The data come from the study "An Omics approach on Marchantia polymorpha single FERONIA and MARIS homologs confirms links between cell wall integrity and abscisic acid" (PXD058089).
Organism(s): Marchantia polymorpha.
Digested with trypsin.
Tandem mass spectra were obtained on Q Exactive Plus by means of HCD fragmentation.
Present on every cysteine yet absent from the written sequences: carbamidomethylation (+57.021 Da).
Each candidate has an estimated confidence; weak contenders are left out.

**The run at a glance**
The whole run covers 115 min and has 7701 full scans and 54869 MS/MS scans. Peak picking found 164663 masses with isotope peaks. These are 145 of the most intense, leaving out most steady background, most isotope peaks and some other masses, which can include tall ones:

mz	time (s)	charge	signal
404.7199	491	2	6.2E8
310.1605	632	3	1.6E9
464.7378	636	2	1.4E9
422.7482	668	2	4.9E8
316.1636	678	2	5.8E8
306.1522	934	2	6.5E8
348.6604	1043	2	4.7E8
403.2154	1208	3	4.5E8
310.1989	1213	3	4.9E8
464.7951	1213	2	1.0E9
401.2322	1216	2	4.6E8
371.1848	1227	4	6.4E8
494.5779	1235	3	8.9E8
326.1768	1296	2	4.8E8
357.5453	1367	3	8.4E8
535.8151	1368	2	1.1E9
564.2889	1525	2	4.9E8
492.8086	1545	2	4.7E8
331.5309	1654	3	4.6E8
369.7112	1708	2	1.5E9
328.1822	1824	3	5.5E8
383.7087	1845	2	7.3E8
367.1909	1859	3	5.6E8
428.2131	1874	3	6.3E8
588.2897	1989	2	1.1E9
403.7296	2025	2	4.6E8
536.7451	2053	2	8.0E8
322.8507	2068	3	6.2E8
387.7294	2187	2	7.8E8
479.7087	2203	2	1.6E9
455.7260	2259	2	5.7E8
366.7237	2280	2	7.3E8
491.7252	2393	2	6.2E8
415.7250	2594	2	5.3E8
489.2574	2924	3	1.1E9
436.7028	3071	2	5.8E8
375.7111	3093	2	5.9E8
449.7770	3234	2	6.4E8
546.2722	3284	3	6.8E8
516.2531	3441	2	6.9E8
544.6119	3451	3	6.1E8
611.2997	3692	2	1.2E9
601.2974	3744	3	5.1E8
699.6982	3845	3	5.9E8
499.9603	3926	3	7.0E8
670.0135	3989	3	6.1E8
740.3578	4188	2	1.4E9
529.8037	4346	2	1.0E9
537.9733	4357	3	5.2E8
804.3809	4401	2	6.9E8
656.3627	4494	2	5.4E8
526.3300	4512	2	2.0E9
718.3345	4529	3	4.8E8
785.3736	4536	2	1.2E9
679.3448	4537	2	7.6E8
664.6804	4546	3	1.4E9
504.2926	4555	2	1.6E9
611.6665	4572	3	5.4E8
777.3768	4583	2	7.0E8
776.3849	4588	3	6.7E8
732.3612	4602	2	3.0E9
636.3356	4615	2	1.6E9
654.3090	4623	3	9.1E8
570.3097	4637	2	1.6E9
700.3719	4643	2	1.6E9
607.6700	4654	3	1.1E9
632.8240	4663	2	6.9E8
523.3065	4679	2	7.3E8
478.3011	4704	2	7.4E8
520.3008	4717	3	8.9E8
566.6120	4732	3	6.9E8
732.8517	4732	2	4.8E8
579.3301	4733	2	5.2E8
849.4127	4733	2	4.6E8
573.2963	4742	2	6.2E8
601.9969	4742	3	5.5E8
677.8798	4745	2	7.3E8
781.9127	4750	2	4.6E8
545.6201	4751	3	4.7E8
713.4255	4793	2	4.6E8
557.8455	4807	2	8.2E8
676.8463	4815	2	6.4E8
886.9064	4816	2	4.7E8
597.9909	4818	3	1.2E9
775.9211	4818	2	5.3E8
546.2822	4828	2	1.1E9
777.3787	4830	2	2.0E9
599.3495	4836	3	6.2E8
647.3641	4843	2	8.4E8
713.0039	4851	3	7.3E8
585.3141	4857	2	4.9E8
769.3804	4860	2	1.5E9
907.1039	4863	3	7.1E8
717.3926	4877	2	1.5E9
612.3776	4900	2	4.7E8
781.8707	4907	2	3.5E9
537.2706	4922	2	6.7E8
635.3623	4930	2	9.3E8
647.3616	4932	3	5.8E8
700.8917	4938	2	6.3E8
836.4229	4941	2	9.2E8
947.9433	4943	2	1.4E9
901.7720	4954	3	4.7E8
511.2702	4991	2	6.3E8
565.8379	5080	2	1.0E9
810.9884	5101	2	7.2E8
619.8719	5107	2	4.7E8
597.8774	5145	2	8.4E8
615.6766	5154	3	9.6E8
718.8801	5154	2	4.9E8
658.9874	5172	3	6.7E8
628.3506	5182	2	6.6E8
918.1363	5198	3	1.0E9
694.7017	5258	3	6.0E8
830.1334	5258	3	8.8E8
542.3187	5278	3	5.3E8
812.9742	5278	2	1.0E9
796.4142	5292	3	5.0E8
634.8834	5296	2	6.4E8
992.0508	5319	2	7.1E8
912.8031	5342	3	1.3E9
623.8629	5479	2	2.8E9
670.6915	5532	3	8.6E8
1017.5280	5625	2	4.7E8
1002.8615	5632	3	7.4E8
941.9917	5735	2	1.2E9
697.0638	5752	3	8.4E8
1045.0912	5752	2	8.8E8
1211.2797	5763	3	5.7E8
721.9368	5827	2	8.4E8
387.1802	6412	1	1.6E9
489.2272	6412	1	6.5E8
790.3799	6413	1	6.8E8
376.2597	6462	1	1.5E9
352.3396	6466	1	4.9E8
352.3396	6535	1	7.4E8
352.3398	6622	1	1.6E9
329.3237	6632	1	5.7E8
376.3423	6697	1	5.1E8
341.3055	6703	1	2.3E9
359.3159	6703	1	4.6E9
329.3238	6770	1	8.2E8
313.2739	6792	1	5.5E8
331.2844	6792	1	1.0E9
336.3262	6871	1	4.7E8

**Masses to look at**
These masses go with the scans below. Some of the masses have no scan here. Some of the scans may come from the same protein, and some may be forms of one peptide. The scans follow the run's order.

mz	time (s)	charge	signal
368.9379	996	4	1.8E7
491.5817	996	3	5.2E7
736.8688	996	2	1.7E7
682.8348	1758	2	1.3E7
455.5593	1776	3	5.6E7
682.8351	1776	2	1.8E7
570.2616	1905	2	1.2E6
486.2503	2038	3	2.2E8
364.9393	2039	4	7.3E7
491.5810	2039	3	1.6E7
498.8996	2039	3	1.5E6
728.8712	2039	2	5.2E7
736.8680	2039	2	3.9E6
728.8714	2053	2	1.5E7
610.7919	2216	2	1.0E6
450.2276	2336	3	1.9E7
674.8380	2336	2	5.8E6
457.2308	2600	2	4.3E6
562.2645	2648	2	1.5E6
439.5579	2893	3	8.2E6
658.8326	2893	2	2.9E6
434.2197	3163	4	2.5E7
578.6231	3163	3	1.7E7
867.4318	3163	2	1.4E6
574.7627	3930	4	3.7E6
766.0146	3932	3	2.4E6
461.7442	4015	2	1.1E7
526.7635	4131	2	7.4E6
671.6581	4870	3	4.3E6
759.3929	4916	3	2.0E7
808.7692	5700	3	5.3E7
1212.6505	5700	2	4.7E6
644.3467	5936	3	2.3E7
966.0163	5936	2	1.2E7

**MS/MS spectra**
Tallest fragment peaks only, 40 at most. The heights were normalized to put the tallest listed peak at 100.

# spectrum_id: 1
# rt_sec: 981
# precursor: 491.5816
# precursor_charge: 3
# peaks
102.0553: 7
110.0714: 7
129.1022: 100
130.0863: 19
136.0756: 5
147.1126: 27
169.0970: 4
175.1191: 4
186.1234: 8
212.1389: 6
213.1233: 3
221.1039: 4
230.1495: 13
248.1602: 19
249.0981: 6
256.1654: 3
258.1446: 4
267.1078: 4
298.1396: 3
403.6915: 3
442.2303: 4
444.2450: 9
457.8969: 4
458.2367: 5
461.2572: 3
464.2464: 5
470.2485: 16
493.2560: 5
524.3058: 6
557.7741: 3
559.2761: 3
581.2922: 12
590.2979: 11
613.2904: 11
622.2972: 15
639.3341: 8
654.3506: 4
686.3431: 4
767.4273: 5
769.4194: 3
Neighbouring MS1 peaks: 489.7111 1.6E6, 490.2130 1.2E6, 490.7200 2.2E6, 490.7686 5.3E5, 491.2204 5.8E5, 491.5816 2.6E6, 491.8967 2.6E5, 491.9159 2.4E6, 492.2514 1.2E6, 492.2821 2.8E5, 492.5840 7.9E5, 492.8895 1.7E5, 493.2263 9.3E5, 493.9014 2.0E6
Shortlist:
* TKEEAM(+15.99)KDYITK: 99%
Matched peaks: 102.0553 imm(E), 129.1022 y1-H2O, 130.0863 y1-NH3, 136.0756 imm(Y), 147.1126 y1, 212.1389 b2-H2O, 213.1233 b2-NH3, 230.1495 b2, 248.1602 y2, 457.8969 y11+++, 461.2572 y8-CH4SO++, 470.2485 prec-CH4SO+++, 493.2560 y8++, 524.3058 y4, 557.7741 y9++, 559.2761 b5, 590.2979 y10-CH4SO++, 613.2904 b10++, 622.2972 y10++, 639.3341 y5, 686.3431 y11++, 767.4273 y6

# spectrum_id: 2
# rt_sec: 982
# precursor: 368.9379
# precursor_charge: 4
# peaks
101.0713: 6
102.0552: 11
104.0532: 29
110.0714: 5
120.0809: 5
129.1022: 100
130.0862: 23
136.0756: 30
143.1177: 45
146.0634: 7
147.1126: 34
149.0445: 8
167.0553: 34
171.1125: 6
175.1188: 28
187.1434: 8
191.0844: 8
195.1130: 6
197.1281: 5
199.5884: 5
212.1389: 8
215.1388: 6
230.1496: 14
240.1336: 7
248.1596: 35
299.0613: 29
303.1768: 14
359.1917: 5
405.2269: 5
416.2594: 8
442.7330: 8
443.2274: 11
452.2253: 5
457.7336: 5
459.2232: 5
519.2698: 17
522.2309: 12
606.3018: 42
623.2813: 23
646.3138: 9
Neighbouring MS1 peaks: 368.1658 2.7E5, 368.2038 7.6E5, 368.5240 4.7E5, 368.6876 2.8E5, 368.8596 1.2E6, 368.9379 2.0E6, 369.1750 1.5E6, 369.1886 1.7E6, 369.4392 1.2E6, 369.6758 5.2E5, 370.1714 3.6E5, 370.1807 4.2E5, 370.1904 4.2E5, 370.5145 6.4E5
Same neutral mass as scan 1, at another charge and at about the same time. Shared peaks include that scan's b2, y1 and y2.
Shortlist:
* TKEEAM(+15.99)KDYITK: 90%
Matched peaks: 102.0552 imm(E), 104.0532 imm(M), 129.1022 y1-H2O, 130.0862 y1-NH3, 136.0756 imm(Y), 147.1126 y1, 212.1389 b2-H2O, 230.1496 b2, 248.1596 y2, 359.1917 b3, 457.7336 y7++

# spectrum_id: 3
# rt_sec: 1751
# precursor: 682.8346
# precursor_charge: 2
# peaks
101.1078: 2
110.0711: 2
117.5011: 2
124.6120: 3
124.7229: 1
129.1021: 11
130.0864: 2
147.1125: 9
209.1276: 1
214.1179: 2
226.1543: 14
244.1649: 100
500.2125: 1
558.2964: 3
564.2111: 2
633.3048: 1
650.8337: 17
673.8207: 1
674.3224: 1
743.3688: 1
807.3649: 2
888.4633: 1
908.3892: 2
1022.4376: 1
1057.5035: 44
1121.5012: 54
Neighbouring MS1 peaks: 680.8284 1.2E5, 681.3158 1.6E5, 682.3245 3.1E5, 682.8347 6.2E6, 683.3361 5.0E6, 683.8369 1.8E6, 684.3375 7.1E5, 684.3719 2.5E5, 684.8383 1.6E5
Shortlist:
* VNTSRPGM(+15.99)FDPK: 90%
Matched peaks: 101.1078 imm(K), 129.1021 y1-H2O, 130.0864 y1-NH3, 147.1125 y1, 214.1179 b2, 226.1543 y2-H2O, 244.1649 y2, 558.2964 b5, 564.2111 internal PGM(+15.99)FD, 633.3048 y11++, 650.8337 prec-CH4SO++, 674.3224 prec-NH3++, 743.3688 y7-CH4SO, 807.3649 y7, 1057.5035 b10-CH4SO, 1121.5012 b10

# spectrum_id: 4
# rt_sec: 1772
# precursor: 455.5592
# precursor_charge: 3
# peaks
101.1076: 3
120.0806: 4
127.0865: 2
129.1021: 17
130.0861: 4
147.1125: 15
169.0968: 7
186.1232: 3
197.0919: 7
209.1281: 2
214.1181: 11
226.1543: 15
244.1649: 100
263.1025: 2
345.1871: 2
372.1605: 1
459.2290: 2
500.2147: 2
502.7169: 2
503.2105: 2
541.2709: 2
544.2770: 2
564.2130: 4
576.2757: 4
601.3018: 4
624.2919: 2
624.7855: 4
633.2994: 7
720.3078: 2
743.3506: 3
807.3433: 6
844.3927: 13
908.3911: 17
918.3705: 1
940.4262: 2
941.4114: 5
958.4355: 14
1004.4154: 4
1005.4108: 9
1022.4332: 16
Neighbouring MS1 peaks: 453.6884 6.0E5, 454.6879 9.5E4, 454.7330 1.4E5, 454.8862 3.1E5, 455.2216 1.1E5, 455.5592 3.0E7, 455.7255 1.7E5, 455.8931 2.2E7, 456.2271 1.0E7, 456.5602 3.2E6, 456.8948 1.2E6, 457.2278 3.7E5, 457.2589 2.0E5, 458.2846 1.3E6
Same neutral mass as scan 3, in a different charge state and at about the same time. The peaks in common include scan 3's b2, y1, y2 and y11++.
Shortlist:
* VNTSRPGM(+15.99)FDPK: 90%
Matched peaks: 101.1076 imm(K), 120.0806 imm(F), 129.1021 y1-H2O, 130.0861 y1-NH3, 147.1125 y1, 186.1232 a2, 197.0919 b2-NH3, 214.1181 b2, 226.1543 y2-H2O, 244.1649 y2, 263.1025 internal FD, 345.1871 internal TSR, 459.2290 internal NTSR, 541.2709 b5-NH3, 544.2770 y10-CH4SO++, 564.2130 internal PGM(+15.99)FD, 576.2757 y10++, 601.3018 y11-CH4SO++, 624.2919 y11-H2O++, 624.7855 y11-NH3++, 633.2994 y11++

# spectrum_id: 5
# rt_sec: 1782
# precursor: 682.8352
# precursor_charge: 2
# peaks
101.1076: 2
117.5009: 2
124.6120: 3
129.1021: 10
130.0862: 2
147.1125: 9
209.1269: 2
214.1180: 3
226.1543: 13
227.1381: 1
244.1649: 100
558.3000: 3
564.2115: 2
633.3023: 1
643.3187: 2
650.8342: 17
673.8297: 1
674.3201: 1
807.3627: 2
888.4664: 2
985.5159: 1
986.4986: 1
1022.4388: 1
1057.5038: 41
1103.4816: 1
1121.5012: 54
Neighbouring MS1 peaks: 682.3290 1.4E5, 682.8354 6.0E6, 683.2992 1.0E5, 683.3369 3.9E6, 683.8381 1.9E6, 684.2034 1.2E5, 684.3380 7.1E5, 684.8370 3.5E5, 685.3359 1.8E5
The same neutral mass as scan 4, at another charge and at about the same time. Recurring here: that scan's b2, y1, y2 and y11++.
Shortlist:
* VNTSRPGM(+15.99)FDPK: 90%
Matched peaks: 101.1076 imm(K), 129.1021 y1-H2O, 130.0862 y1-NH3, 147.1125 y1, 214.1180 b2, 226.1543 y2-H2O, 227.1381 y2-NH3, 244.1649 y2, 558.3000 b5, 564.2115 internal PGM(+15.99)FD, 633.3023 y11++, 650.8342 prec-CH4SO++, 673.8297 prec-H2O++, 674.3201 prec-NH3++, 807.3627 y7, 986.4986 y9-CH4SO, 1057.5038 b10-CH4SO, 1103.4816 b10-H2O, 1121.5012 b10

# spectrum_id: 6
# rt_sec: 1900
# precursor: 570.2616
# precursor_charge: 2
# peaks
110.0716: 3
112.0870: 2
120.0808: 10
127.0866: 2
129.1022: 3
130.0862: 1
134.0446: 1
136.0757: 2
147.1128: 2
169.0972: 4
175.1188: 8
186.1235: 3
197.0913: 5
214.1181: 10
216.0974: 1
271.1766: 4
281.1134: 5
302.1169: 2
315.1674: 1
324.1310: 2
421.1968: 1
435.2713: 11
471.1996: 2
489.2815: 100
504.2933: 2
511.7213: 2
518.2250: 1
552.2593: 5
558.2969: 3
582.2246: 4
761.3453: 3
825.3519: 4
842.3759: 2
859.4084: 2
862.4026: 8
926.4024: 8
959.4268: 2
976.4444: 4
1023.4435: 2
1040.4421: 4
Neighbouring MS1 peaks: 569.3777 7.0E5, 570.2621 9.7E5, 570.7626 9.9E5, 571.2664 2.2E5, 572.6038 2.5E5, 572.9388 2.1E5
Relative to scan 3, the neutral mass is about 225.15 Da lighter. The peaks in common include that scan's b2 and b5. Moved by the same mass: that scan's y7 to 582.2246 (y5 here).
Shortlist:
* VNTSRPGM(+15.99)FD: 65%
* VNTSRP(+15.99)GMFD: 35%
Same sequence; the site is what is uncertain.
Matched peaks under the best match: 112.0870 imm(R-NH3), 120.0808 imm(F), 134.0446 y1, 186.1235 a2, 197.0913 b2-NH3, 214.1181 b2, 281.1134 y2, 302.1169 internal PGM(+15.99), 315.1674 b3, 421.1968 b8-H2O++, 511.7213 y9-H2O++, 518.2250 y5-CH4SO, 558.2969 b5, 582.2246 y5, 825.3519 y7, 842.3759 b8-NH3, 859.4084 b8, 862.4026 y8-CH4SO, 926.4024 y8, 976.4444 y9-CH4SO, 1040.4421 y9

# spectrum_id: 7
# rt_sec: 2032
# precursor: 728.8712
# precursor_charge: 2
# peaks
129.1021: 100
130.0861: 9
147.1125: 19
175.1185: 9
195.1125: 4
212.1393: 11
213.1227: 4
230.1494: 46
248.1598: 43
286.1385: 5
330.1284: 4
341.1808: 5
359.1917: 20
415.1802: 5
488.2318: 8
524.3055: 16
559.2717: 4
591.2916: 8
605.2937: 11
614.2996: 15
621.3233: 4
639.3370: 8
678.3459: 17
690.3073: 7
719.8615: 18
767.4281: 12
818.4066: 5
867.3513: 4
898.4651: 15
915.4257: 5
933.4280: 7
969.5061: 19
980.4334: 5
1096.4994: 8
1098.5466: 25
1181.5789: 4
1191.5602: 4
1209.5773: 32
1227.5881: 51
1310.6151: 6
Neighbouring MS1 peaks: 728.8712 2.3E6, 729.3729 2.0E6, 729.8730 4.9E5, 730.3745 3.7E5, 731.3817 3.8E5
Compared with scan 2, this peptide measures about 15.99 Da lighter. Shared peaks include that scan's b2, b3, y1 and y2.
Shortlist:
* TKEEAMKDYITK: 99%
Matched peaks: 129.1021 y1-H2O, 130.0861 y1-NH3, 147.1125 y1, 212.1393 b2-H2O, 213.1227 b2-NH3, 230.1494 b2, 248.1598 y2, 330.1284 internal EEA, 341.1808 b3-H2O, 359.1917 b3, 488.2318 b4, 524.3055 y4, 559.2717 b5, 605.2937 b10++, 614.2996 y10++, 621.3233 y5-H2O, 639.3370 y5, 678.3459 y11++, 690.3073 b6, 719.8615 prec-H2O++, 767.4281 y6, 818.4066 b7, 898.4651 y7, 915.4257 b8-H2O, 933.4280 b8, 969.5061 y8, 1096.4994 b9, 1098.5466 y9, 1181.5789 a10, 1191.5602 b10-H2O, 1209.5773 b10, 1227.5881 y10, 1310.6151 b11

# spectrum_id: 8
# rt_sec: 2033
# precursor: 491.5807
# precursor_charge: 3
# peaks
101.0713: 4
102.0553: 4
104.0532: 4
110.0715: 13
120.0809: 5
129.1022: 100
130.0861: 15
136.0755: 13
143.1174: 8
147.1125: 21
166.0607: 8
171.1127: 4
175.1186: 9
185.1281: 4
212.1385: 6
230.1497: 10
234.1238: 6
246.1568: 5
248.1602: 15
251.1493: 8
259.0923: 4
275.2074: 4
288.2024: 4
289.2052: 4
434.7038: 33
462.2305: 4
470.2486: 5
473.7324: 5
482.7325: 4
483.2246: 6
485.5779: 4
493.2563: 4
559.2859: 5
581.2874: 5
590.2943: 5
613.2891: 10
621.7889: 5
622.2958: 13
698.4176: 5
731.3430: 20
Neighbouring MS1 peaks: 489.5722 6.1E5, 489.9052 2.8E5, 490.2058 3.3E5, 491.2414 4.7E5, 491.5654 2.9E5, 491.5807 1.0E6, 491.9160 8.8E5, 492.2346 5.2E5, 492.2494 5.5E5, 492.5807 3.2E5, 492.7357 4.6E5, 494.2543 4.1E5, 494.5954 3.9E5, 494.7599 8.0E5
The same neutral mass as scan 2, at another charge, but 18 min later. The peaks in common include that scan's b2, y1 and y2.
Shortlist:
* TKEEAM(+15.99)KDYITK: 90%
Matched peaks: 102.0553 imm(E), 104.0532 imm(M), 129.1022 y1-H2O, 130.0861 y1-NH3, 136.0755 imm(Y), 147.1125 y1, 212.1385 b2-H2O, 230.1497 b2, 248.1602 y2, 470.2486 prec-CH4SO+++, 485.5779 prec-H2O+++, 493.2563 y8++, 590.2943 y10-CH4SO++, 613.2891 b10++, 622.2958 y10++

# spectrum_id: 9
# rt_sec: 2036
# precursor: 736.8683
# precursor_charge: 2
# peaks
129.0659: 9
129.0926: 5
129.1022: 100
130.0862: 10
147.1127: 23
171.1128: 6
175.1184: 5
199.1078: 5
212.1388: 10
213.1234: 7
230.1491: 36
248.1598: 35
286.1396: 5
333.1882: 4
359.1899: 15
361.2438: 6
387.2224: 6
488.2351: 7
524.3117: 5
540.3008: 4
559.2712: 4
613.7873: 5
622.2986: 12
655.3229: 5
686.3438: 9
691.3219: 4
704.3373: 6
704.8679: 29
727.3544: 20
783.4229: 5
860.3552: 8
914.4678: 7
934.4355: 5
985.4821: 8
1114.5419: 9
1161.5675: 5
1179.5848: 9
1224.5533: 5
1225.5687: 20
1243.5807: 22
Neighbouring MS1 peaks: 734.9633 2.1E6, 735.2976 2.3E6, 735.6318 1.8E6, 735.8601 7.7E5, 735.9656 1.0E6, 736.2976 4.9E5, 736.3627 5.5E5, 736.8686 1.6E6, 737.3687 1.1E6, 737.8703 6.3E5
The same neutral mass as scan 2, in a different charge state, but 18 min later. Recurring here: scan 2's b2, b3, y1 and y2.
Shortlist:
* TKEEAM(+15.99)KDYITK: 99%
Matched peaks: 129.1022 y1-H2O, 130.0862 y1-NH3, 147.1127 y1, 212.1388 b2-H2O, 213.1234 b2-NH3, 230.1491 b2, 248.1598 y2, 359.1899 b3, 361.2438 y3, 488.2351 b4, 524.3117 y4, 559.2712 b5, 613.7873 y10-NH3++, 622.2986 y10++, 686.3438 y11++, 704.8679 prec-CH4SO++, 914.4678 y7, 1114.5419 y9, 1179.5848 y10-CH4SO, 1225.5687 b10, 1243.5807 y10

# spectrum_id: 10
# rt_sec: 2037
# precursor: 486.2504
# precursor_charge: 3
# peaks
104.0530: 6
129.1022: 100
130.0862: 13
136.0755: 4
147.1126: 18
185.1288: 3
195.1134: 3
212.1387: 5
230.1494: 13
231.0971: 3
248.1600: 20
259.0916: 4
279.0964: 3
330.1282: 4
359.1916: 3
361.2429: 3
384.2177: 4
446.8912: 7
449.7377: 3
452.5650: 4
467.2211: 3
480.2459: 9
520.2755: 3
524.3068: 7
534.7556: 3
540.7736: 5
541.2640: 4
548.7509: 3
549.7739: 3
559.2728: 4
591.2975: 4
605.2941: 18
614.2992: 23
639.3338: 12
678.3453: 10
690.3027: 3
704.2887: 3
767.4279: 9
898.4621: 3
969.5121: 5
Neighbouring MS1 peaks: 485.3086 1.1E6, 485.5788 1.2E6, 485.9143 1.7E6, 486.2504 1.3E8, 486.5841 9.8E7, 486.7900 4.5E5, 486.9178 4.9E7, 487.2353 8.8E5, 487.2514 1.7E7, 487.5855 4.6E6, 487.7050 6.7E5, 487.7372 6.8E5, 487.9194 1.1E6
The same neutral mass as scan 7, in a different charge state and at about the same time. Recurring here: that scan's y2, y4, y5, y6, y7, y8, y10++ and y11++.
Shortlist:
* TKEEAMKDYITK: 99%
Matched peaks: 104.0530 imm(M), 129.1022 y1-H2O, 130.0862 y1-NH3, 136.0755 imm(Y), 147.1126 y1, 212.1387 b2-H2O, 230.1494 b2, 231.0971 internal EE-CO, 248.1600 y2, 259.0916 internal EE, 279.0964 internal DY, 330.1282 internal EEA, 359.1916 b3, 361.2429 y3, 384.2177 y6++, 449.7377 y7++, 452.5650 y11+++, 467.2211 b8++, 480.2459 prec-H2O+++, 520.2755 internal KDYI, 524.3068 y4, 540.7736 y9-H2O++, 541.2640 b5-H2O, 548.7509 b9++, 549.7739 y9++, 559.2728 b5, 605.2941 b10++, 614.2992 y10++, 639.3338 y5, 678.3453 y11++, 767.4279 y6, 898.4621 y7, 969.5121 y8

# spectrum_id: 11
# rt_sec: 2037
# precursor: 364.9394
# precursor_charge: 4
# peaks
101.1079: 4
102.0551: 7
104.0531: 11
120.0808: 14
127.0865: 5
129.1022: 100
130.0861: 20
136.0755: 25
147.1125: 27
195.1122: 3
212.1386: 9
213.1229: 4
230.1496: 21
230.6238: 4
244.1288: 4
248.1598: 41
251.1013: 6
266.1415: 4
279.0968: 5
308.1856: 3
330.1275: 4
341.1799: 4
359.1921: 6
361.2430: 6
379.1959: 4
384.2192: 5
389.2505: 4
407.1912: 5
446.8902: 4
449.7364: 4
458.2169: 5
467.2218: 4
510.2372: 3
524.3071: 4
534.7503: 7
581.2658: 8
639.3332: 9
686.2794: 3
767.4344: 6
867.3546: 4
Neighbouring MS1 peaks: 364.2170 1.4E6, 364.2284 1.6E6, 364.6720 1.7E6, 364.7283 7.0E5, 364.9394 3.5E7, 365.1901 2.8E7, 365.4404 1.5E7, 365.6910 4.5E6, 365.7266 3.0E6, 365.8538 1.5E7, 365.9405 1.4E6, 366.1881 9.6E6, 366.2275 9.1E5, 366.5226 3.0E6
The same neutral mass as scan 7, in a different charge state and at about the same time. Recurring here: scan 7's b2, b3, y1, y2, y4, y5 and y6.
Shortlist:
* TKEEAMKDYITK: 99%
Matched peaks: 101.1079 imm(K), 102.0551 imm(E), 104.0531 imm(M), 129.1022 y1-H2O, 130.0861 y1-NH3, 136.0755 imm(Y), 147.1125 y1, 212.1386 b2-H2O, 213.1229 b2-NH3, 230.1496 b2, 244.1288 internal KD, 248.1598 y2, 251.1013 internal DY-CO, 279.0968 internal DY, 330.1275 internal EEA, 341.1799 b3-H2O, 359.1921 b3, 361.2430 y3, 384.2192 y6++, 407.1912 internal KDY, 449.7364 y7++, 458.2169 b8-H2O++, 467.2218 b8++, 524.3071 y4, 639.3332 y5, 767.4344 y6

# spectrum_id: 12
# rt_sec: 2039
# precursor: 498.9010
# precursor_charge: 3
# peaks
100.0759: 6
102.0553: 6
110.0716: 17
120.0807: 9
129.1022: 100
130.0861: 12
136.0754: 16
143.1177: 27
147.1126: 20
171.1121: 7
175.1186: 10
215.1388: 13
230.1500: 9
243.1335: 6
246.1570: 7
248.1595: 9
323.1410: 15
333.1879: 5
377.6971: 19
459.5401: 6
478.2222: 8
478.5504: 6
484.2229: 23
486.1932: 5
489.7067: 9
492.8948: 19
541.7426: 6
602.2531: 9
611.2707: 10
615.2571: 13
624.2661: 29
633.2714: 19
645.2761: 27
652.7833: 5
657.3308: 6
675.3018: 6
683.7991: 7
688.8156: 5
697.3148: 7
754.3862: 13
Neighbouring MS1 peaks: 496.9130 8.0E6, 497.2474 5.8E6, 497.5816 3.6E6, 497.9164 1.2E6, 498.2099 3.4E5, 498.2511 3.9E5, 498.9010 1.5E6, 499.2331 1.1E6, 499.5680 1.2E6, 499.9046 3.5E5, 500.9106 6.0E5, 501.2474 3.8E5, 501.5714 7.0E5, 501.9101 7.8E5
Shortlist:
* TKEEAMKDYITK with a potassium ion in place of a proton (+37.956 Da) (unlocalised): 40%
* none of these: 60%
Matched peaks: 102.0553 imm(E), 129.1022 y1-H2O, 130.0861 y1-NH3, 136.0754 imm(Y), 147.1126 y1, 230.1500 b2, 248.1595 y2, 486.1932 b8++, 492.8948 prec-H2O+++, 615.2571 b10-H2O++, 624.2661 b10++, 633.2714 y10++, 688.8156 y11-NH3++, 697.3148 y11++

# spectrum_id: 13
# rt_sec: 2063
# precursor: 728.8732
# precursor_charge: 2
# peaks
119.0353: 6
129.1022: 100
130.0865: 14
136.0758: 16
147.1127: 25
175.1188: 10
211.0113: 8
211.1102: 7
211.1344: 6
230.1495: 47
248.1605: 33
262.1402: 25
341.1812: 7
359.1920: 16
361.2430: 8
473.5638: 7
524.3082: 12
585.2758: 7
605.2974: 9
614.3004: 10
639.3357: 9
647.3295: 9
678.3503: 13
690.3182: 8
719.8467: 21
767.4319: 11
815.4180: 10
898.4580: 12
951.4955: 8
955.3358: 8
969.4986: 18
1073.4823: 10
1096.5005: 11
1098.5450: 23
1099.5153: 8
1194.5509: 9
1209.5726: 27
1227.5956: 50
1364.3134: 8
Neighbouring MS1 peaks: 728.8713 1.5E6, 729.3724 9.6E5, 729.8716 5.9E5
Same neutral mass as scan 10, in a different charge state and at about the same time. Recurring here: scan 10's y3, y4, y5, y6, y7, y8, y10++ and y11++.
Shortlist:
* TKEEAMKDYITK: 99%
Matched peaks: 129.1022 y1-H2O, 130.0865 y1-NH3, 136.0758 imm(Y), 147.1127 y1, 230.1495 b2, 248.1605 y2, 341.1812 b3-H2O, 359.1920 b3, 361.2430 y3, 524.3082 y4, 605.2974 b10++, 614.3004 y10++, 639.3357 y5, 678.3503 y11++, 690.3182 b6, 767.4319 y6, 898.4580 y7, 951.4955 y8-H2O, 969.4986 y8, 1096.5005 b9, 1098.5450 y9, 1209.5726 b10, 1227.5956 y10

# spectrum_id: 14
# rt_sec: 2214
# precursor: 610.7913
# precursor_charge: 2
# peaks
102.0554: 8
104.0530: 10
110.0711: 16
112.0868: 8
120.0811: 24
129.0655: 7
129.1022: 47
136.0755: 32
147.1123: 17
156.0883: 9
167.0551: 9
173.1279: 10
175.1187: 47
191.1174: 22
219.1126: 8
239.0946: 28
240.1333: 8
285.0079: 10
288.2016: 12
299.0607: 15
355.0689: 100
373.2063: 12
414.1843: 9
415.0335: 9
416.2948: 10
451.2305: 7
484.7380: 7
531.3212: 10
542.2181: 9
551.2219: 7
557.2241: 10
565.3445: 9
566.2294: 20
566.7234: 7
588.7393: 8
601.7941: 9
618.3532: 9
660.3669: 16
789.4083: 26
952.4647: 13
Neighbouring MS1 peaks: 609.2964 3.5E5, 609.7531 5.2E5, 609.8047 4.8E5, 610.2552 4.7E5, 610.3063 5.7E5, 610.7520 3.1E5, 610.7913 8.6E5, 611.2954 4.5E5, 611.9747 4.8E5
Shortlist: not identified

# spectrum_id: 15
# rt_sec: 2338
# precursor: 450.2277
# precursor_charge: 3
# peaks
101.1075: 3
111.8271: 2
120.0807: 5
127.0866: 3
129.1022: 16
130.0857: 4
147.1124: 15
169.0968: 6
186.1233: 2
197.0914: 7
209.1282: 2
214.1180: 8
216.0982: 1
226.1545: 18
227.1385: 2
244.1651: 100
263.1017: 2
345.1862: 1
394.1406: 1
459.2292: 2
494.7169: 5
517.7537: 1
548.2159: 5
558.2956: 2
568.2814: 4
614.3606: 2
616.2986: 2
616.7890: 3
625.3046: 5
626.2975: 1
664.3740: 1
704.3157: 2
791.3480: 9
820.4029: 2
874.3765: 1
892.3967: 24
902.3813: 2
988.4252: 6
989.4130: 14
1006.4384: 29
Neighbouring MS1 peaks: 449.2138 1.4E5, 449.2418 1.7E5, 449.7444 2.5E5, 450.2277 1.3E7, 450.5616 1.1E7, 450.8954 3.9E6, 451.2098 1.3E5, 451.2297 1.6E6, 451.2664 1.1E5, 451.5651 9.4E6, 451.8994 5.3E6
Compared with scan 3, this peptide measures about 15.99 Da lighter. Recurring here: that scan's b2, b5, y1 and y2. Shifted by that mass, divided by the ion's charge: that scan's y11++ to 625.3046.
Shortlist:
* VNTSRPGMFDPK: 99%
Matched peaks: 101.1075 imm(K), 120.0807 imm(F), 129.1022 y1-H2O, 130.0857 y1-NH3, 147.1124 y1, 186.1233 a2, 197.0914 b2-NH3, 214.1180 b2, 216.0982 internal NT, 226.1545 y2-H2O, 227.1385 y2-NH3, 244.1651 y2, 263.1017 internal FD, 345.1862 internal TSR, 394.1406 internal MFD, 459.2292 internal NTSR, 517.7537 y9++, 548.2159 internal PGMFD, 558.2956 b5, 568.2814 y10++, 616.2986 y11-H2O++, 616.7890 y11-NH3++, 625.3046 y11++

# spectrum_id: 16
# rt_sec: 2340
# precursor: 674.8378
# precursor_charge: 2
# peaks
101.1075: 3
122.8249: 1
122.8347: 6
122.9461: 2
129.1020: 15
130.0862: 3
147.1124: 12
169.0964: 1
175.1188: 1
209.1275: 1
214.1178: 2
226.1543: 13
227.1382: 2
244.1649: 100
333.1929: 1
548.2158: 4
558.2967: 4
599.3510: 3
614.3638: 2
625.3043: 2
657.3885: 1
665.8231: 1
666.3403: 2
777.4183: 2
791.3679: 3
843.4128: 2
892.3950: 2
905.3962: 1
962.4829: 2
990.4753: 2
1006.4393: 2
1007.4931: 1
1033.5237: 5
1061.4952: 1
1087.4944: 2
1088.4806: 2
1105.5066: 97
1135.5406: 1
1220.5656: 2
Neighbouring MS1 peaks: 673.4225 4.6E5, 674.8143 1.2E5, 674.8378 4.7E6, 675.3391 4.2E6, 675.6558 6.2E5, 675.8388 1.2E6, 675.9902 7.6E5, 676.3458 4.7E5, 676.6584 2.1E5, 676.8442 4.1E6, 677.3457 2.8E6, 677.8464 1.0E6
Same neutral mass as scan 15, at another charge and at about the same time. Recurring here: scan 15's b2, b5, y1, y2 and y11++.
Shortlist:
* VNTSRPGMFDPK: 99%
Matched peaks: 101.1075 imm(K), 129.1020 y1-H2O, 130.0862 y1-NH3, 147.1124 y1, 214.1178 b2, 226.1543 y2-H2O, 227.1382 y2-NH3, 244.1649 y2, 548.2158 internal PGMFD, 558.2967 b5, 625.3043 y11++, 665.8231 prec-H2O++, 791.3679 y7, 843.4128 b8, 962.4829 a9, 990.4753 b9, 1087.4944 b10-H2O, 1088.4806 b10-NH3, 1105.5066 b10, 1135.5406 y10

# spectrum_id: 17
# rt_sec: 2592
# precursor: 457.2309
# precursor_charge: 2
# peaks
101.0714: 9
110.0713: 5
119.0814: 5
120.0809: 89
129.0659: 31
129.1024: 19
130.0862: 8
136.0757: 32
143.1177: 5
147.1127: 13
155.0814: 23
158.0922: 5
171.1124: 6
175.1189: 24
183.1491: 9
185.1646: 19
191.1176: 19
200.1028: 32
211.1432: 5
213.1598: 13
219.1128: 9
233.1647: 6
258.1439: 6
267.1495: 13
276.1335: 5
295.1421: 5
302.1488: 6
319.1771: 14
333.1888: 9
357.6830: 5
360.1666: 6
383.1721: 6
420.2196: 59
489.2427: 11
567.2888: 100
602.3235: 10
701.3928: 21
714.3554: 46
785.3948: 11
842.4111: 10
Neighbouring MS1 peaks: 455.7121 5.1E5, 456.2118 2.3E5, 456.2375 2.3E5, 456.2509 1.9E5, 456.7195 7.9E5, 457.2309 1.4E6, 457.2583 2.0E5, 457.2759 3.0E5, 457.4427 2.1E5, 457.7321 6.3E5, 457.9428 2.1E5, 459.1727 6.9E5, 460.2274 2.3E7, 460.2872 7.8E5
Shortlist:
* AGAFFSSAR: 99%
Matched peaks: 101.0714 a2, 120.0809 imm(F), 129.0659 b2, 158.0922 y1-NH3, 175.1189 y1, 191.1176 internal AF-CO, 200.1028 b3, 219.1128 internal AF, 267.1495 internal FF-CO, 276.1335 internal GAF, 295.1421 internal FF, 333.1888 y3, 357.6830 y6++, 420.2196 y4, 567.2888 y5, 714.3554 y6, 785.3948 y7, 842.4111 y8

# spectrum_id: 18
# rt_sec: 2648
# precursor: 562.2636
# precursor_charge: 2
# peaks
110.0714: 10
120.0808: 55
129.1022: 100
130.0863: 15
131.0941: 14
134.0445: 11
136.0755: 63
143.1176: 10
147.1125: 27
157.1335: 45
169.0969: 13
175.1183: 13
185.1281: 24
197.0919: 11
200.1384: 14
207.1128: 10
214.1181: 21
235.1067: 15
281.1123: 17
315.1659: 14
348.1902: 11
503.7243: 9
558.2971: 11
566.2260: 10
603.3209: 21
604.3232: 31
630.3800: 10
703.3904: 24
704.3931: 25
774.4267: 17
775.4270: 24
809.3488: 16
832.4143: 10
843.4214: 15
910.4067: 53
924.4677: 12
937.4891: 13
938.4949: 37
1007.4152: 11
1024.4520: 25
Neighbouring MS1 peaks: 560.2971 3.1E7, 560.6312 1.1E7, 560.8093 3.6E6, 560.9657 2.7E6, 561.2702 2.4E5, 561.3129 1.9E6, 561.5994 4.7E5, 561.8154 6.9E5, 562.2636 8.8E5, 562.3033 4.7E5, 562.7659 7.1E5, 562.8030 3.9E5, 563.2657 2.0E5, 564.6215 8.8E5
Relative to scan 16, this peptide measures about 225.15 Da lighter. The peaks in common include that scan's b2 and b5. Shifted by that mass: scan 16's y7 to 566.2260 (y5 here), y10 to 910.4067 (y8 here).
Shortlist:
* VNTSRPGMFD: 99%
Matched peaks: 120.0808 imm(F), 134.0445 y1, 197.0919 b2-NH3, 214.1181 b2, 281.1123 y2, 315.1659 b3, 503.7243 y9-H2O++, 558.2971 b5, 566.2260 y5, 910.4067 y8, 1007.4152 y9-NH3, 1024.4520 y9

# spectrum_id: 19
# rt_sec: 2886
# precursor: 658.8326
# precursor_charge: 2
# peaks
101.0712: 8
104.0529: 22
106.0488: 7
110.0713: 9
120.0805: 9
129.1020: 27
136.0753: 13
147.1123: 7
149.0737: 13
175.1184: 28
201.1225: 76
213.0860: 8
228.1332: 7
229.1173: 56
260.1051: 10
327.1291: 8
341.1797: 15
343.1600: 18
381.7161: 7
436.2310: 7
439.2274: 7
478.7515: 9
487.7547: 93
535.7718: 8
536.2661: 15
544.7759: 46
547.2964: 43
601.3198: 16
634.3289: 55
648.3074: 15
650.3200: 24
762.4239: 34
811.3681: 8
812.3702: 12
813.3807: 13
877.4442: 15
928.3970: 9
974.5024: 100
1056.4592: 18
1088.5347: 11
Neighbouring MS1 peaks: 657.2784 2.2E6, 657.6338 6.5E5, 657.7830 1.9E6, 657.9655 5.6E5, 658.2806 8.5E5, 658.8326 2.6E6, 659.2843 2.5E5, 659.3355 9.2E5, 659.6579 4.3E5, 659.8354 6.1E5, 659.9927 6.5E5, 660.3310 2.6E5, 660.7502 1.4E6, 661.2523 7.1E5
Shortlist:
* DLNPDKSPFQR: 99%
Matched peaks: 101.0712 imm(Q), 120.0805 imm(F), 175.1184 y1, 201.1225 a2, 213.0860 internal PD, 228.1332 internal LN, 229.1173 b2, 327.1291 internal NPD, 341.1797 internal PDK, 343.1600 b3, 381.7161 y6++, 439.2274 y7++, 478.7515 y8-H2O++, 487.7547 y8++, 535.7718 y9-H2O++, 536.2661 y9-NH3++, 544.7759 y9++, 547.2964 y4, 601.3198 y10++, 634.3289 y5, 650.3200 prec-NH3++, 762.4239 y6, 877.4442 y7, 974.5024 y8, 1088.5347 y9

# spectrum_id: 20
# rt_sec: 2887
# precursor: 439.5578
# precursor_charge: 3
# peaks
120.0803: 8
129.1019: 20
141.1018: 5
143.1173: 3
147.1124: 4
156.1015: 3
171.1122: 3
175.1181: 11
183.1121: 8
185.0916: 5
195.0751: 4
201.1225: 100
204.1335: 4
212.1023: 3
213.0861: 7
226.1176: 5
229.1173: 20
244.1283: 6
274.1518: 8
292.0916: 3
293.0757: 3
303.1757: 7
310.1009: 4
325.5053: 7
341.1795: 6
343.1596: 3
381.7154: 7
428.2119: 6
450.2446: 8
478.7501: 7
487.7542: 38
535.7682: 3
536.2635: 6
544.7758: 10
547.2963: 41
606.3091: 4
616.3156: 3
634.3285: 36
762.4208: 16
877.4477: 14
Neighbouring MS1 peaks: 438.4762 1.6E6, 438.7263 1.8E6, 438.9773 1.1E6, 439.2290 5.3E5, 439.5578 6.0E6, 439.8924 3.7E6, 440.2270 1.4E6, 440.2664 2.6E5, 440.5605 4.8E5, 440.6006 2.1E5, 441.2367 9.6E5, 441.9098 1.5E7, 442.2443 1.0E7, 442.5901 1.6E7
Same neutral mass as scan 19, in a different charge state and at about the same time. Recurring here: scan 19's y1, y4, y5, y6, y6++, y7, y8++ and y9++.
Shortlist:
* DLNPDKSPFQR: 99%
Matched peaks: 120.0803 imm(F), 175.1181 y1, 185.0916 internal SP, 201.1225 a2, 212.1023 internal NP, 213.0861 internal PD, 229.1173 b2, 244.1283 internal DK, 274.1518 y4++, 303.1757 y2, 325.5053 y8+++, 341.1795 internal PDK, 343.1596 b3, 381.7154 y6++, 428.2119 internal PDKS, 450.2446 y3, 478.7501 y8-H2O++, 487.7542 y8++, 535.7682 y9-H2O++, 536.2635 y9-NH3++, 544.7758 y9++, 547.2963 y4, 616.3156 y5-H2O, 634.3285 y5, 762.4208 y6, 877.4477 y7

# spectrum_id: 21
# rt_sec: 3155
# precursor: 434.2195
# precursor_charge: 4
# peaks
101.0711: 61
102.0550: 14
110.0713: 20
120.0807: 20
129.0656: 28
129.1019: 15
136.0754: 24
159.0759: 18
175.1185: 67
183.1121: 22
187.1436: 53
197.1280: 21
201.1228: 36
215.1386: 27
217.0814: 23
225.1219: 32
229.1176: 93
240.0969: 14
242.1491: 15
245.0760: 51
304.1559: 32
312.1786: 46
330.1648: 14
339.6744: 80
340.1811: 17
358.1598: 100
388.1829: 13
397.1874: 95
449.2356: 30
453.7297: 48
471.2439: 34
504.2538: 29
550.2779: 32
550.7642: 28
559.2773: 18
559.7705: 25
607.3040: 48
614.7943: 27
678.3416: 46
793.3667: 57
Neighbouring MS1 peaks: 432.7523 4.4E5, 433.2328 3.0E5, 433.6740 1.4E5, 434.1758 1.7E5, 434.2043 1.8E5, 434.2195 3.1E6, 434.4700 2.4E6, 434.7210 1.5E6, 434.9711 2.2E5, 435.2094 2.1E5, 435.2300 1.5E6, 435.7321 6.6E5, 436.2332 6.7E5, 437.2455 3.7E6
Shortlist:
* LDELQQTLDAGTHHR: 99%
Matched peaks: 101.0711 imm(Q), 102.0550 imm(E), 110.0713 imm(H), 129.0656 internal AG, 159.0759 internal GT, 175.1185 y1, 187.1436 internal TL-CO, 197.1280 internal TL-H2O, 201.1228 a2, 215.1386 internal TL, 217.0814 internal DE-CO, 225.1219 y3++, 229.1176 b2, 242.1491 internal LQ, 245.0760 internal DE, 304.1559 y5++, 312.1786 y2, 330.1648 a3, 339.6744 y6++, 358.1598 b3, 388.1829 y7-H2O++, 397.1874 y7++, 449.2356 y3, 453.7297 y8++, 471.2439 b4, 504.2538 y9++, 550.2779 y4, 559.2773 y10-H2O++, 559.7705 y10-NH3++, 607.3040 y5, 678.3416 y6, 793.3667 y7

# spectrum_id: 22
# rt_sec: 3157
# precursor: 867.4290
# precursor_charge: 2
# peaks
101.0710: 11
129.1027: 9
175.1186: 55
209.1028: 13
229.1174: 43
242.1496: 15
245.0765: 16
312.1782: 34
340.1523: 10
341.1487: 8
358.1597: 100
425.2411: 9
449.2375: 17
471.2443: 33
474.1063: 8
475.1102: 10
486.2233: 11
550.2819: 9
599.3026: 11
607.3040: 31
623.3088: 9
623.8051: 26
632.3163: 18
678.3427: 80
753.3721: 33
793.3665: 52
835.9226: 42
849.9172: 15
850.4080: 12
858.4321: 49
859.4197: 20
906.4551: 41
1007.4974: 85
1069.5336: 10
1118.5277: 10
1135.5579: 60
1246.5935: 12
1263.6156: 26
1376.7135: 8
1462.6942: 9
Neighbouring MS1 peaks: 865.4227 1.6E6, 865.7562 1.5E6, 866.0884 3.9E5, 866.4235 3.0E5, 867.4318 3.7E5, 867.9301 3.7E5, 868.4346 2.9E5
Same neutral mass as scan 21, at another charge and at about the same time. The peaks in common include that scan's b4, y1, y2, y3, y4, y5, y6 and y7.
Shortlist:
* LDELQQTLDAGTHHR: 99%
Matched peaks: 101.0710 imm(Q), 175.1186 y1, 229.1174 b2, 242.1496 internal LQ, 245.0765 internal DE, 312.1782 y2, 340.1523 b3-H2O, 358.1597 b3, 449.2375 y3, 471.2443 b4, 550.2819 y4, 599.3026 b5, 607.3040 y5, 623.3088 y11-H2O++, 623.8051 y11-NH3++, 632.3163 y11++, 678.3427 y6, 753.3721 y13++, 793.3665 y7, 858.4321 prec-H2O++, 906.4551 y8, 1007.4974 y9, 1118.5277 y10-NH3, 1135.5579 y10, 1246.5935 y11-NH3, 1263.6156 y11, 1376.7135 y12

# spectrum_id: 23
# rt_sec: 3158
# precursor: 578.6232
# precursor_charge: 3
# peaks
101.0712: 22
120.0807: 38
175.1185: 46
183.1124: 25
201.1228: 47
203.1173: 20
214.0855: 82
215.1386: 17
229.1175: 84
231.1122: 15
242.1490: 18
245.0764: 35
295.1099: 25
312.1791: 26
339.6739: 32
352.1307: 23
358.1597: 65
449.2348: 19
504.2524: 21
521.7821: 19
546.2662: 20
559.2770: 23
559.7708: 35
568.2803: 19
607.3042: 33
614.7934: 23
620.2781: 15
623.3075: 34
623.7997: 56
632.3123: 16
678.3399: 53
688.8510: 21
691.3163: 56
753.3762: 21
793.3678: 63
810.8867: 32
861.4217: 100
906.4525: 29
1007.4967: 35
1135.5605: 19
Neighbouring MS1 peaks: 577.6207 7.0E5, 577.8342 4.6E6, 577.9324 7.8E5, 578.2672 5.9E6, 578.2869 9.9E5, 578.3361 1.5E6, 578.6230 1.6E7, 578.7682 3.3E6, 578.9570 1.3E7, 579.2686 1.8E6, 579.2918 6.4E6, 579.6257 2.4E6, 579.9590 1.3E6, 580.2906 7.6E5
Same neutral mass as scan 21, in a different charge state and at about the same time. The peaks in common include that scan's y1, y2, y3, y5, y6, y6++, y7 and y9++.
Shortlist:
* LDELQQTLDAGTHHR: 99%
Matched peaks: 101.0712 imm(Q), 175.1185 y1, 201.1228 a2, 215.1386 internal TL, 229.1175 b2, 242.1490 internal LQ, 245.0764 internal DE, 312.1791 y2, 339.6739 y6++, 358.1597 b3, 449.2348 y3, 504.2524 y9++, 559.2770 y10-H2O++, 559.7708 y10-NH3++, 568.2803 y10++, 607.3042 y5, 623.3075 y11-H2O++, 623.7997 y11-NH3++, 632.3123 y11++, 678.3399 y6, 688.8510 y12++, 753.3762 y13++, 793.3678 y7, 810.8867 y14++, 906.4525 y8, 1007.4967 y9, 1135.5605 y10

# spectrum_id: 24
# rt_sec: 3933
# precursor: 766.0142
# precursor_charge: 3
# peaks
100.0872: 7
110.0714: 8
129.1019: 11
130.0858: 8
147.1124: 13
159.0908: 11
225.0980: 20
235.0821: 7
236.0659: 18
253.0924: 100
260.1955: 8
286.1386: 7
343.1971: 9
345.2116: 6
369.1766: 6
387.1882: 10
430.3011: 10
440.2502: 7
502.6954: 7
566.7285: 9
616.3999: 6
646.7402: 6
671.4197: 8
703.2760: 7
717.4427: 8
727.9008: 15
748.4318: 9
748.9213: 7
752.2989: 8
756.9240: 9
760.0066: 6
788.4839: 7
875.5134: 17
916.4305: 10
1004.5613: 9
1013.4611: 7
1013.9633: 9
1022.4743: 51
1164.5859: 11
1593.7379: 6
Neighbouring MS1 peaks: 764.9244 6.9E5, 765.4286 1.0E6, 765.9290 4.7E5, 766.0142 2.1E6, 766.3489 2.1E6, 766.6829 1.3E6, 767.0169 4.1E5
Shortlist:
* DHPDTHWDQCESATSVGLIK: 99%
Matched peaks: 110.0714 imm(H), 129.1019 y1-H2O, 130.0858 y1-NH3, 147.1124 y1, 159.0908 imm(W), 225.0980 a2, 235.0821 b2-H2O, 253.0924 b2, 260.1955 y2, 430.3011 y4, 502.6954 b8++, 566.7285 b9++, 616.3999 y6, 646.7402 b10++, 703.2760 b6, 717.4427 y7, 752.2989 internal PDTHWD, 760.0066 prec-H2O+++, 788.4839 y8, 875.5134 y9, 916.4305 y16++, 1004.5613 y10, 1013.4611 y18-H2O++, 1013.9633 y18-NH3++, 1022.4743 y18++, 1164.5859 y11, 1593.7379 y14

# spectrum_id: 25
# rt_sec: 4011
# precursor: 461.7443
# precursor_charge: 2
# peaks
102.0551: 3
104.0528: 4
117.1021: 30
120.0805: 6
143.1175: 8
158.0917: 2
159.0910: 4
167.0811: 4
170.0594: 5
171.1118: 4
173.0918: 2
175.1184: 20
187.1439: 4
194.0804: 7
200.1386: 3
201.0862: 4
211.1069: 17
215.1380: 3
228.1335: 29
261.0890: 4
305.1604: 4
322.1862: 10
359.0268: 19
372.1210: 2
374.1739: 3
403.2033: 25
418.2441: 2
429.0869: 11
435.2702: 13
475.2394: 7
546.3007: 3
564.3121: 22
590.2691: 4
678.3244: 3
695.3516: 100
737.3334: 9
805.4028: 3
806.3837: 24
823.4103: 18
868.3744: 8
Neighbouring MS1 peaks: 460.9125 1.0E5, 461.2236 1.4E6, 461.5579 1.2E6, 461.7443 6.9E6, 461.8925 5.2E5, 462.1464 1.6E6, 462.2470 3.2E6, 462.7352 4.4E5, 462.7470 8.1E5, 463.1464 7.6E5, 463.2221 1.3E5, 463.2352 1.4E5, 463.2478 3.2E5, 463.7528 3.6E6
Shortlist:
* VQMELFR: 99%
Matched peaks: 102.0551 imm(E), 104.0528 imm(M), 120.0805 imm(F), 158.0917 y1-NH3, 175.1184 y1, 200.1386 a2, 211.1069 b2-NH3, 228.1335 b2, 261.0890 internal ME, 305.1604 y2-NH3, 322.1862 y2, 374.1739 internal MEL, 403.2033 y6-H2O++, 418.2441 y3-NH3, 435.2702 y3, 546.3007 y4-H2O, 564.3121 y4, 678.3244 y5-NH3, 695.3516 y5, 805.4028 y6-H2O, 806.3837 y6-NH3, 823.4103 y6
Probable second peptide in the scan: VAETLMFDYHR/3 at m/z 461.22, with 171.1118 b2, 475.2394 y3, 590.2691 y4, 737.3334 y5, 868.3744 y6

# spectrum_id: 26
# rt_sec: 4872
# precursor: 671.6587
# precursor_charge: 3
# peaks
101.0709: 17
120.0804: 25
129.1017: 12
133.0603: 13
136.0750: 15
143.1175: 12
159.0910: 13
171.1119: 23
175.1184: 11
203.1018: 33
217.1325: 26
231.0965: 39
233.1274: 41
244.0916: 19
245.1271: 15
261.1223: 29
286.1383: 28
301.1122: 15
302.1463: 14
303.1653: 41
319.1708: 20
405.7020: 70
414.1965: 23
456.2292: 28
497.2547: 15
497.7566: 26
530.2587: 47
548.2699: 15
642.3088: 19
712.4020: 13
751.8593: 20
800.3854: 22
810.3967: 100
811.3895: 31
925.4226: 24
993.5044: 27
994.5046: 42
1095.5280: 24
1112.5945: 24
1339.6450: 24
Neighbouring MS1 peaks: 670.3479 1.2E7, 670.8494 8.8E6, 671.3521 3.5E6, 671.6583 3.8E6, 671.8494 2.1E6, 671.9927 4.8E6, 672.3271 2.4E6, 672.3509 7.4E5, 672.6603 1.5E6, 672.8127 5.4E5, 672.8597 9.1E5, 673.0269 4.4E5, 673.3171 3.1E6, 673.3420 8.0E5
Shortlist:
* LGDQPYPFGLDPAWHGSR: 99%
Matched peaks: 101.0709 imm(Q), 120.0804 imm(F), 136.0750 imm(Y), 143.1175 a2, 159.0910 imm(W), 171.1119 b2, 175.1184 y1, 217.1325 internal PF-CO, 233.1274 internal PY-CO, 244.0916 internal DQ, 245.1271 internal PF, 261.1223 internal PY, 286.1383 b3, 301.1122 internal GDQ, 302.1463 y3-NH3, 319.1708 y3, 405.7020 y7++, 414.1965 b4, 456.2292 y4, 530.2587 internal PFGLD, 548.2699 y10++, 642.3088 y5, 751.8593 y13++, 800.3854 y14++, 810.3967 y7, 925.4226 y8, 1095.5280 y10, 1339.6450 y12

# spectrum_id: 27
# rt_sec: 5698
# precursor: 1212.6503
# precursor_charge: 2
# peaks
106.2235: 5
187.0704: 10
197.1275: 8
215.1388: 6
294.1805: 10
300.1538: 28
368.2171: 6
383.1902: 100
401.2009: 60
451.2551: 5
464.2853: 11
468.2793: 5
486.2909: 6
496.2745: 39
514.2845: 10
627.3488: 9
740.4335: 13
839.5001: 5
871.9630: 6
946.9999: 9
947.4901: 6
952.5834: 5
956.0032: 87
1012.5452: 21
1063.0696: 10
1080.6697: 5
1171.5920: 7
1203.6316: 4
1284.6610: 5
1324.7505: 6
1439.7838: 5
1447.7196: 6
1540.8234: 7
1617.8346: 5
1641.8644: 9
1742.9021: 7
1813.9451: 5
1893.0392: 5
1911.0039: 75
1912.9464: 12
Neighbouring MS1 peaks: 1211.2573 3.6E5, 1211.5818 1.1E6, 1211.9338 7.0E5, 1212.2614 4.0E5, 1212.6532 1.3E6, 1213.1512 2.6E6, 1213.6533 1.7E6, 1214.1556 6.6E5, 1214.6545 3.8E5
Shortlist:
* DALTLPATTTDEDKLVLYGLFK: 99%
Matched peaks: 187.0704 b2, 197.1275 internal LT-H2O, 215.1388 internal LT, 294.1805 y2, 300.1538 b3, 383.1902 b4-H2O, 401.2009 b4, 464.2853 y4, 486.2909 a5, 496.2745 b5-H2O, 514.2845 b5, 627.3488 y5, 740.4335 y6, 839.5001 y7, 871.9630 y15++, 946.9999 y17-H2O++, 947.4901 y17-NH3++, 952.5834 y8, 956.0032 y17++, 1012.5452 y18++, 1063.0696 y19++, 1080.6697 y9, 1203.6316 prec-H2O++, 1324.7505 y11, 1439.7838 y12, 1540.8234 y13, 1641.8644 y14, 1742.9021 y15, 1813.9451 y16, 1911.0039 y17

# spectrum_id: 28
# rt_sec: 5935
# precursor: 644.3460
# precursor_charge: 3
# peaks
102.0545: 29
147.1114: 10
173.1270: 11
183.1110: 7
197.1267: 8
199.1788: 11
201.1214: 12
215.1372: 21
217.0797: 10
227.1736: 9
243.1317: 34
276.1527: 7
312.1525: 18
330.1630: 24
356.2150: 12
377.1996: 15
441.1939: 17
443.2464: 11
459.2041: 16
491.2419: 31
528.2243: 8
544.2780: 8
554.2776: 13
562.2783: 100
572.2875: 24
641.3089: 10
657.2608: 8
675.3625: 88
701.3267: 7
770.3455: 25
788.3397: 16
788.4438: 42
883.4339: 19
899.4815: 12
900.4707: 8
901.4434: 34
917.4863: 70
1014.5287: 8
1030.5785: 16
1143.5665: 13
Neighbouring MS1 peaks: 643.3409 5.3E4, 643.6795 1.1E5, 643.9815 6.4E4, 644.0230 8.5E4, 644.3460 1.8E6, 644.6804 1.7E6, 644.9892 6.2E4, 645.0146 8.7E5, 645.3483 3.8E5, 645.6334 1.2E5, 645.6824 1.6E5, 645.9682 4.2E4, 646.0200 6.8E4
Shortlist:
* LSELESELIEILANTEK: 99%
Matched peaks: 102.0545 imm(E), 147.1114 y1, 173.1270 a2, 183.1110 b2-H2O, 199.1788 internal LI-CO, 201.1214 b2, 215.1372 internal EL-CO, 217.0797 internal SE, 227.1736 internal LI, 243.1317 internal EL, 276.1527 y2, 312.1525 b3-H2O, 330.1630 b3, 356.2150 internal ELI, 377.1996 y3, 443.2464 b4, 459.2041 internal SELE, 491.2419 y4, 554.2776 b5-H2O, 562.2783 y5, 572.2875 b5, 641.3089 b6-H2O, 675.3625 y6, 770.3455 b7-H2O, 788.4438 y7, 883.4339 b8-H2O, 899.4815 y8-H2O, 901.4434 b8, 917.4863 y8, 1014.5287 b9, 1030.5785 y9, 1143.5665 b10

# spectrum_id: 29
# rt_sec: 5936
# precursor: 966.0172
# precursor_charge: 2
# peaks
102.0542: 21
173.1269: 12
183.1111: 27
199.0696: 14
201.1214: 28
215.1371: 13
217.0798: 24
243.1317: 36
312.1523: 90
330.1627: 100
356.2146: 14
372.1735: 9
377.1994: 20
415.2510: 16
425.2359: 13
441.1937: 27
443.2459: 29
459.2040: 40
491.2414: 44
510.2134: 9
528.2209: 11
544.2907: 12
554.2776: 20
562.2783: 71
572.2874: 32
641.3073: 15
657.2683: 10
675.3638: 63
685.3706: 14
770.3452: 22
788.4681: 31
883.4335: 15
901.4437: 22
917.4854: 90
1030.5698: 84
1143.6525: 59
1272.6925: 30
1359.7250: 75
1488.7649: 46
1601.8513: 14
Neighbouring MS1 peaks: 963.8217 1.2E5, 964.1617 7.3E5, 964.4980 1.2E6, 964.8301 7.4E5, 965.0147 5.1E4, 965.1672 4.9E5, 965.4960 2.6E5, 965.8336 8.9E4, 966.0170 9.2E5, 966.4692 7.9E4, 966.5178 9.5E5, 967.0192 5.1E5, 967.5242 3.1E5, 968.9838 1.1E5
The same neutral mass as scan 28, in a different charge state and at about the same time. The peaks in common include scan 28's b5, b8, y3, y4, y5, y6, y8 and y9.
Shortlist:
* LSELESELIEILANTEK: 99%
Matched peaks: 102.0542 imm(E), 173.1269 a2, 183.1111 b2-H2O, 199.0696 internal SE-H2O, 201.1214 b2, 215.1371 internal EL-CO, 217.0798 internal SE, 243.1317 internal EL, 312.1523 b3-H2O, 330.1627 b3, 356.2146 internal ELI, 372.1735 internal ELE, 377.1994 y3, 415.2510 a4, 425.2359 b4-H2O, 443.2459 b4, 459.2040 internal SELE, 491.2414 y4, 544.2907 a5, 554.2776 b5-H2O, 562.2783 y5, 572.2874 b5, 641.3073 b6-H2O, 675.3638 y6, 770.3452 b7-H2O, 883.4335 b8-H2O, 901.4437 b8, 917.4854 y8, 1030.5698 y9, 1143.6525 y10, 1272.6925 y11, 1359.7250 y12, 1488.7649 y13, 1601.8513 y14

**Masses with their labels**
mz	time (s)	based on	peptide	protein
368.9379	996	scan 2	TKEEAM(+15.99)KDYITK	ACB domain-containing protein (A0A176VIJ3)
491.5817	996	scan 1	TKEEAM(+15.99)KDYITK	ACB domain-containing protein (A0A176VIJ3)
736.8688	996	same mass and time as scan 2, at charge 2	TKEEAM(+15.99)KDYITK	ACB domain-containing protein (A0A176VIJ3)
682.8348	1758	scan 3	VNTSRPGM(+15.99)FDPK	ACB domain-containing protein (A0A176VIJ3)
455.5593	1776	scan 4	VNTSRPGM(+15.99)FDPK	ACB domain-containing protein (A0A176VIJ3)
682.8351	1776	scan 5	VNTSRPGM(+15.99)FDPK	ACB domain-containing protein (A0A176VIJ3)
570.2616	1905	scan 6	VNTSRPGM(+15.99)FD (site uncertain)	ACB domain-containing protein (A0A176VIJ3)
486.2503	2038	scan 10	TKEEAMKDYITK	ACB domain-containing protein (A0A176VIJ3)
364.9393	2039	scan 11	TKEEAMKDYITK	ACB domain-containing protein (A0A176VIJ3)
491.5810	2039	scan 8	TKEEAM(+15.99)KDYITK	ACB domain-containing protein (A0A176VIJ3)
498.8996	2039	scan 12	TKEEAMKDYITK + a potassium ion in place of a proton (+37.956 Da) (site open) (only a guess)	ACB domain-containing protein (A0A176VIJ3), if the peptide is right
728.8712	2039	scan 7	TKEEAMKDYITK	ACB domain-containing protein (A0A176VIJ3)
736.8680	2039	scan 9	TKEEAM(+15.99)KDYITK	ACB domain-containing protein (A0A176VIJ3)
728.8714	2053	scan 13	TKEEAMKDYITK	ACB domain-containing protein (A0A176VIJ3)
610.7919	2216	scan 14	unknown	-
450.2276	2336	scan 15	VNTSRPGMFDPK	ACB domain-containing protein (A0A176VIJ3)
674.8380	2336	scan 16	VNTSRPGMFDPK	ACB domain-containing protein (A0A176VIJ3)
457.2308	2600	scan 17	AGAFFSSAR	V-type proton ATPase subunit a (A0A176WJ14)
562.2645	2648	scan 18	VNTSRPGMFD	ACB domain-containing protein (A0A176VIJ3)
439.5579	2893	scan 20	DLNPDKSPFQR	V-type proton ATPase subunit a (A0A176WJ14)
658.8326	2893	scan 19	DLNPDKSPFQR	V-type proton ATPase subunit a (A0A176WJ14)
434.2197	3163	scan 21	LDELQQTLDAGTHHR	V-type proton ATPase subunit a (A0A176WJ14)
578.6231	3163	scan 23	LDELQQTLDAGTHHR	V-type proton ATPase subunit a (A0A176WJ14)
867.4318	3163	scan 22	LDELQQTLDAGTHHR	V-type proton ATPase subunit a (A0A176WJ14)
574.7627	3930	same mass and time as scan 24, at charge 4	DHPDTHWDQCESATSVGLIK	V-type proton ATPase subunit a (A0A176WJ14)
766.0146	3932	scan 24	DHPDTHWDQCESATSVGLIK	V-type proton ATPase subunit a (A0A176WJ14)
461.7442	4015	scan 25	VQMELFR	V-type proton ATPase subunit a (A0A176WJ14)
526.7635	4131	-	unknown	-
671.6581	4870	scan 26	LGDQPYPFGLDPAWHGSR	V-type proton ATPase subunit a (A0A176WJ14)
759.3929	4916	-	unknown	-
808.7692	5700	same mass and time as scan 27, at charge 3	DALTLPATTTDEDKLVLYGLFK	ACB domain-containing protein (A0A176VIJ3)
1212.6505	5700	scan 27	DALTLPATTTDEDKLVLYGLFK	ACB domain-containing protein (A0A176VIJ3)
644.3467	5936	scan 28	LSELESELIEILANTEK	V-type proton ATPase subunit a (A0A176WJ14)
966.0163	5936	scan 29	LSELESELIEILANTEK	V-type proton ATPase subunit a (A0A176WJ14)

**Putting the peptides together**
- Scans 1, 2, 3, 4, 5, 6, 7, 8, 9, 10, 11, 13, 15, 16, 18 and 27: 4 peptides of ACB domain-containing protein (AXG93_3756s1220, A0A176VIJ3). These scans cover residues 16-37, 44-55 and 70-81 of its 559 residues. Scan 12 may belong here too.
- Scans 17, 19, 20, 21, 22, 23, 24, 25, 26, 28 and 29: 7 peptides of V-type proton ATPase subunit a (AXG93_1971s1020, A0A176WJ14). These scans cover residues 2-8, 41-51, 100-116, 134-142, 280-294 and 498-535 of its 815 residues.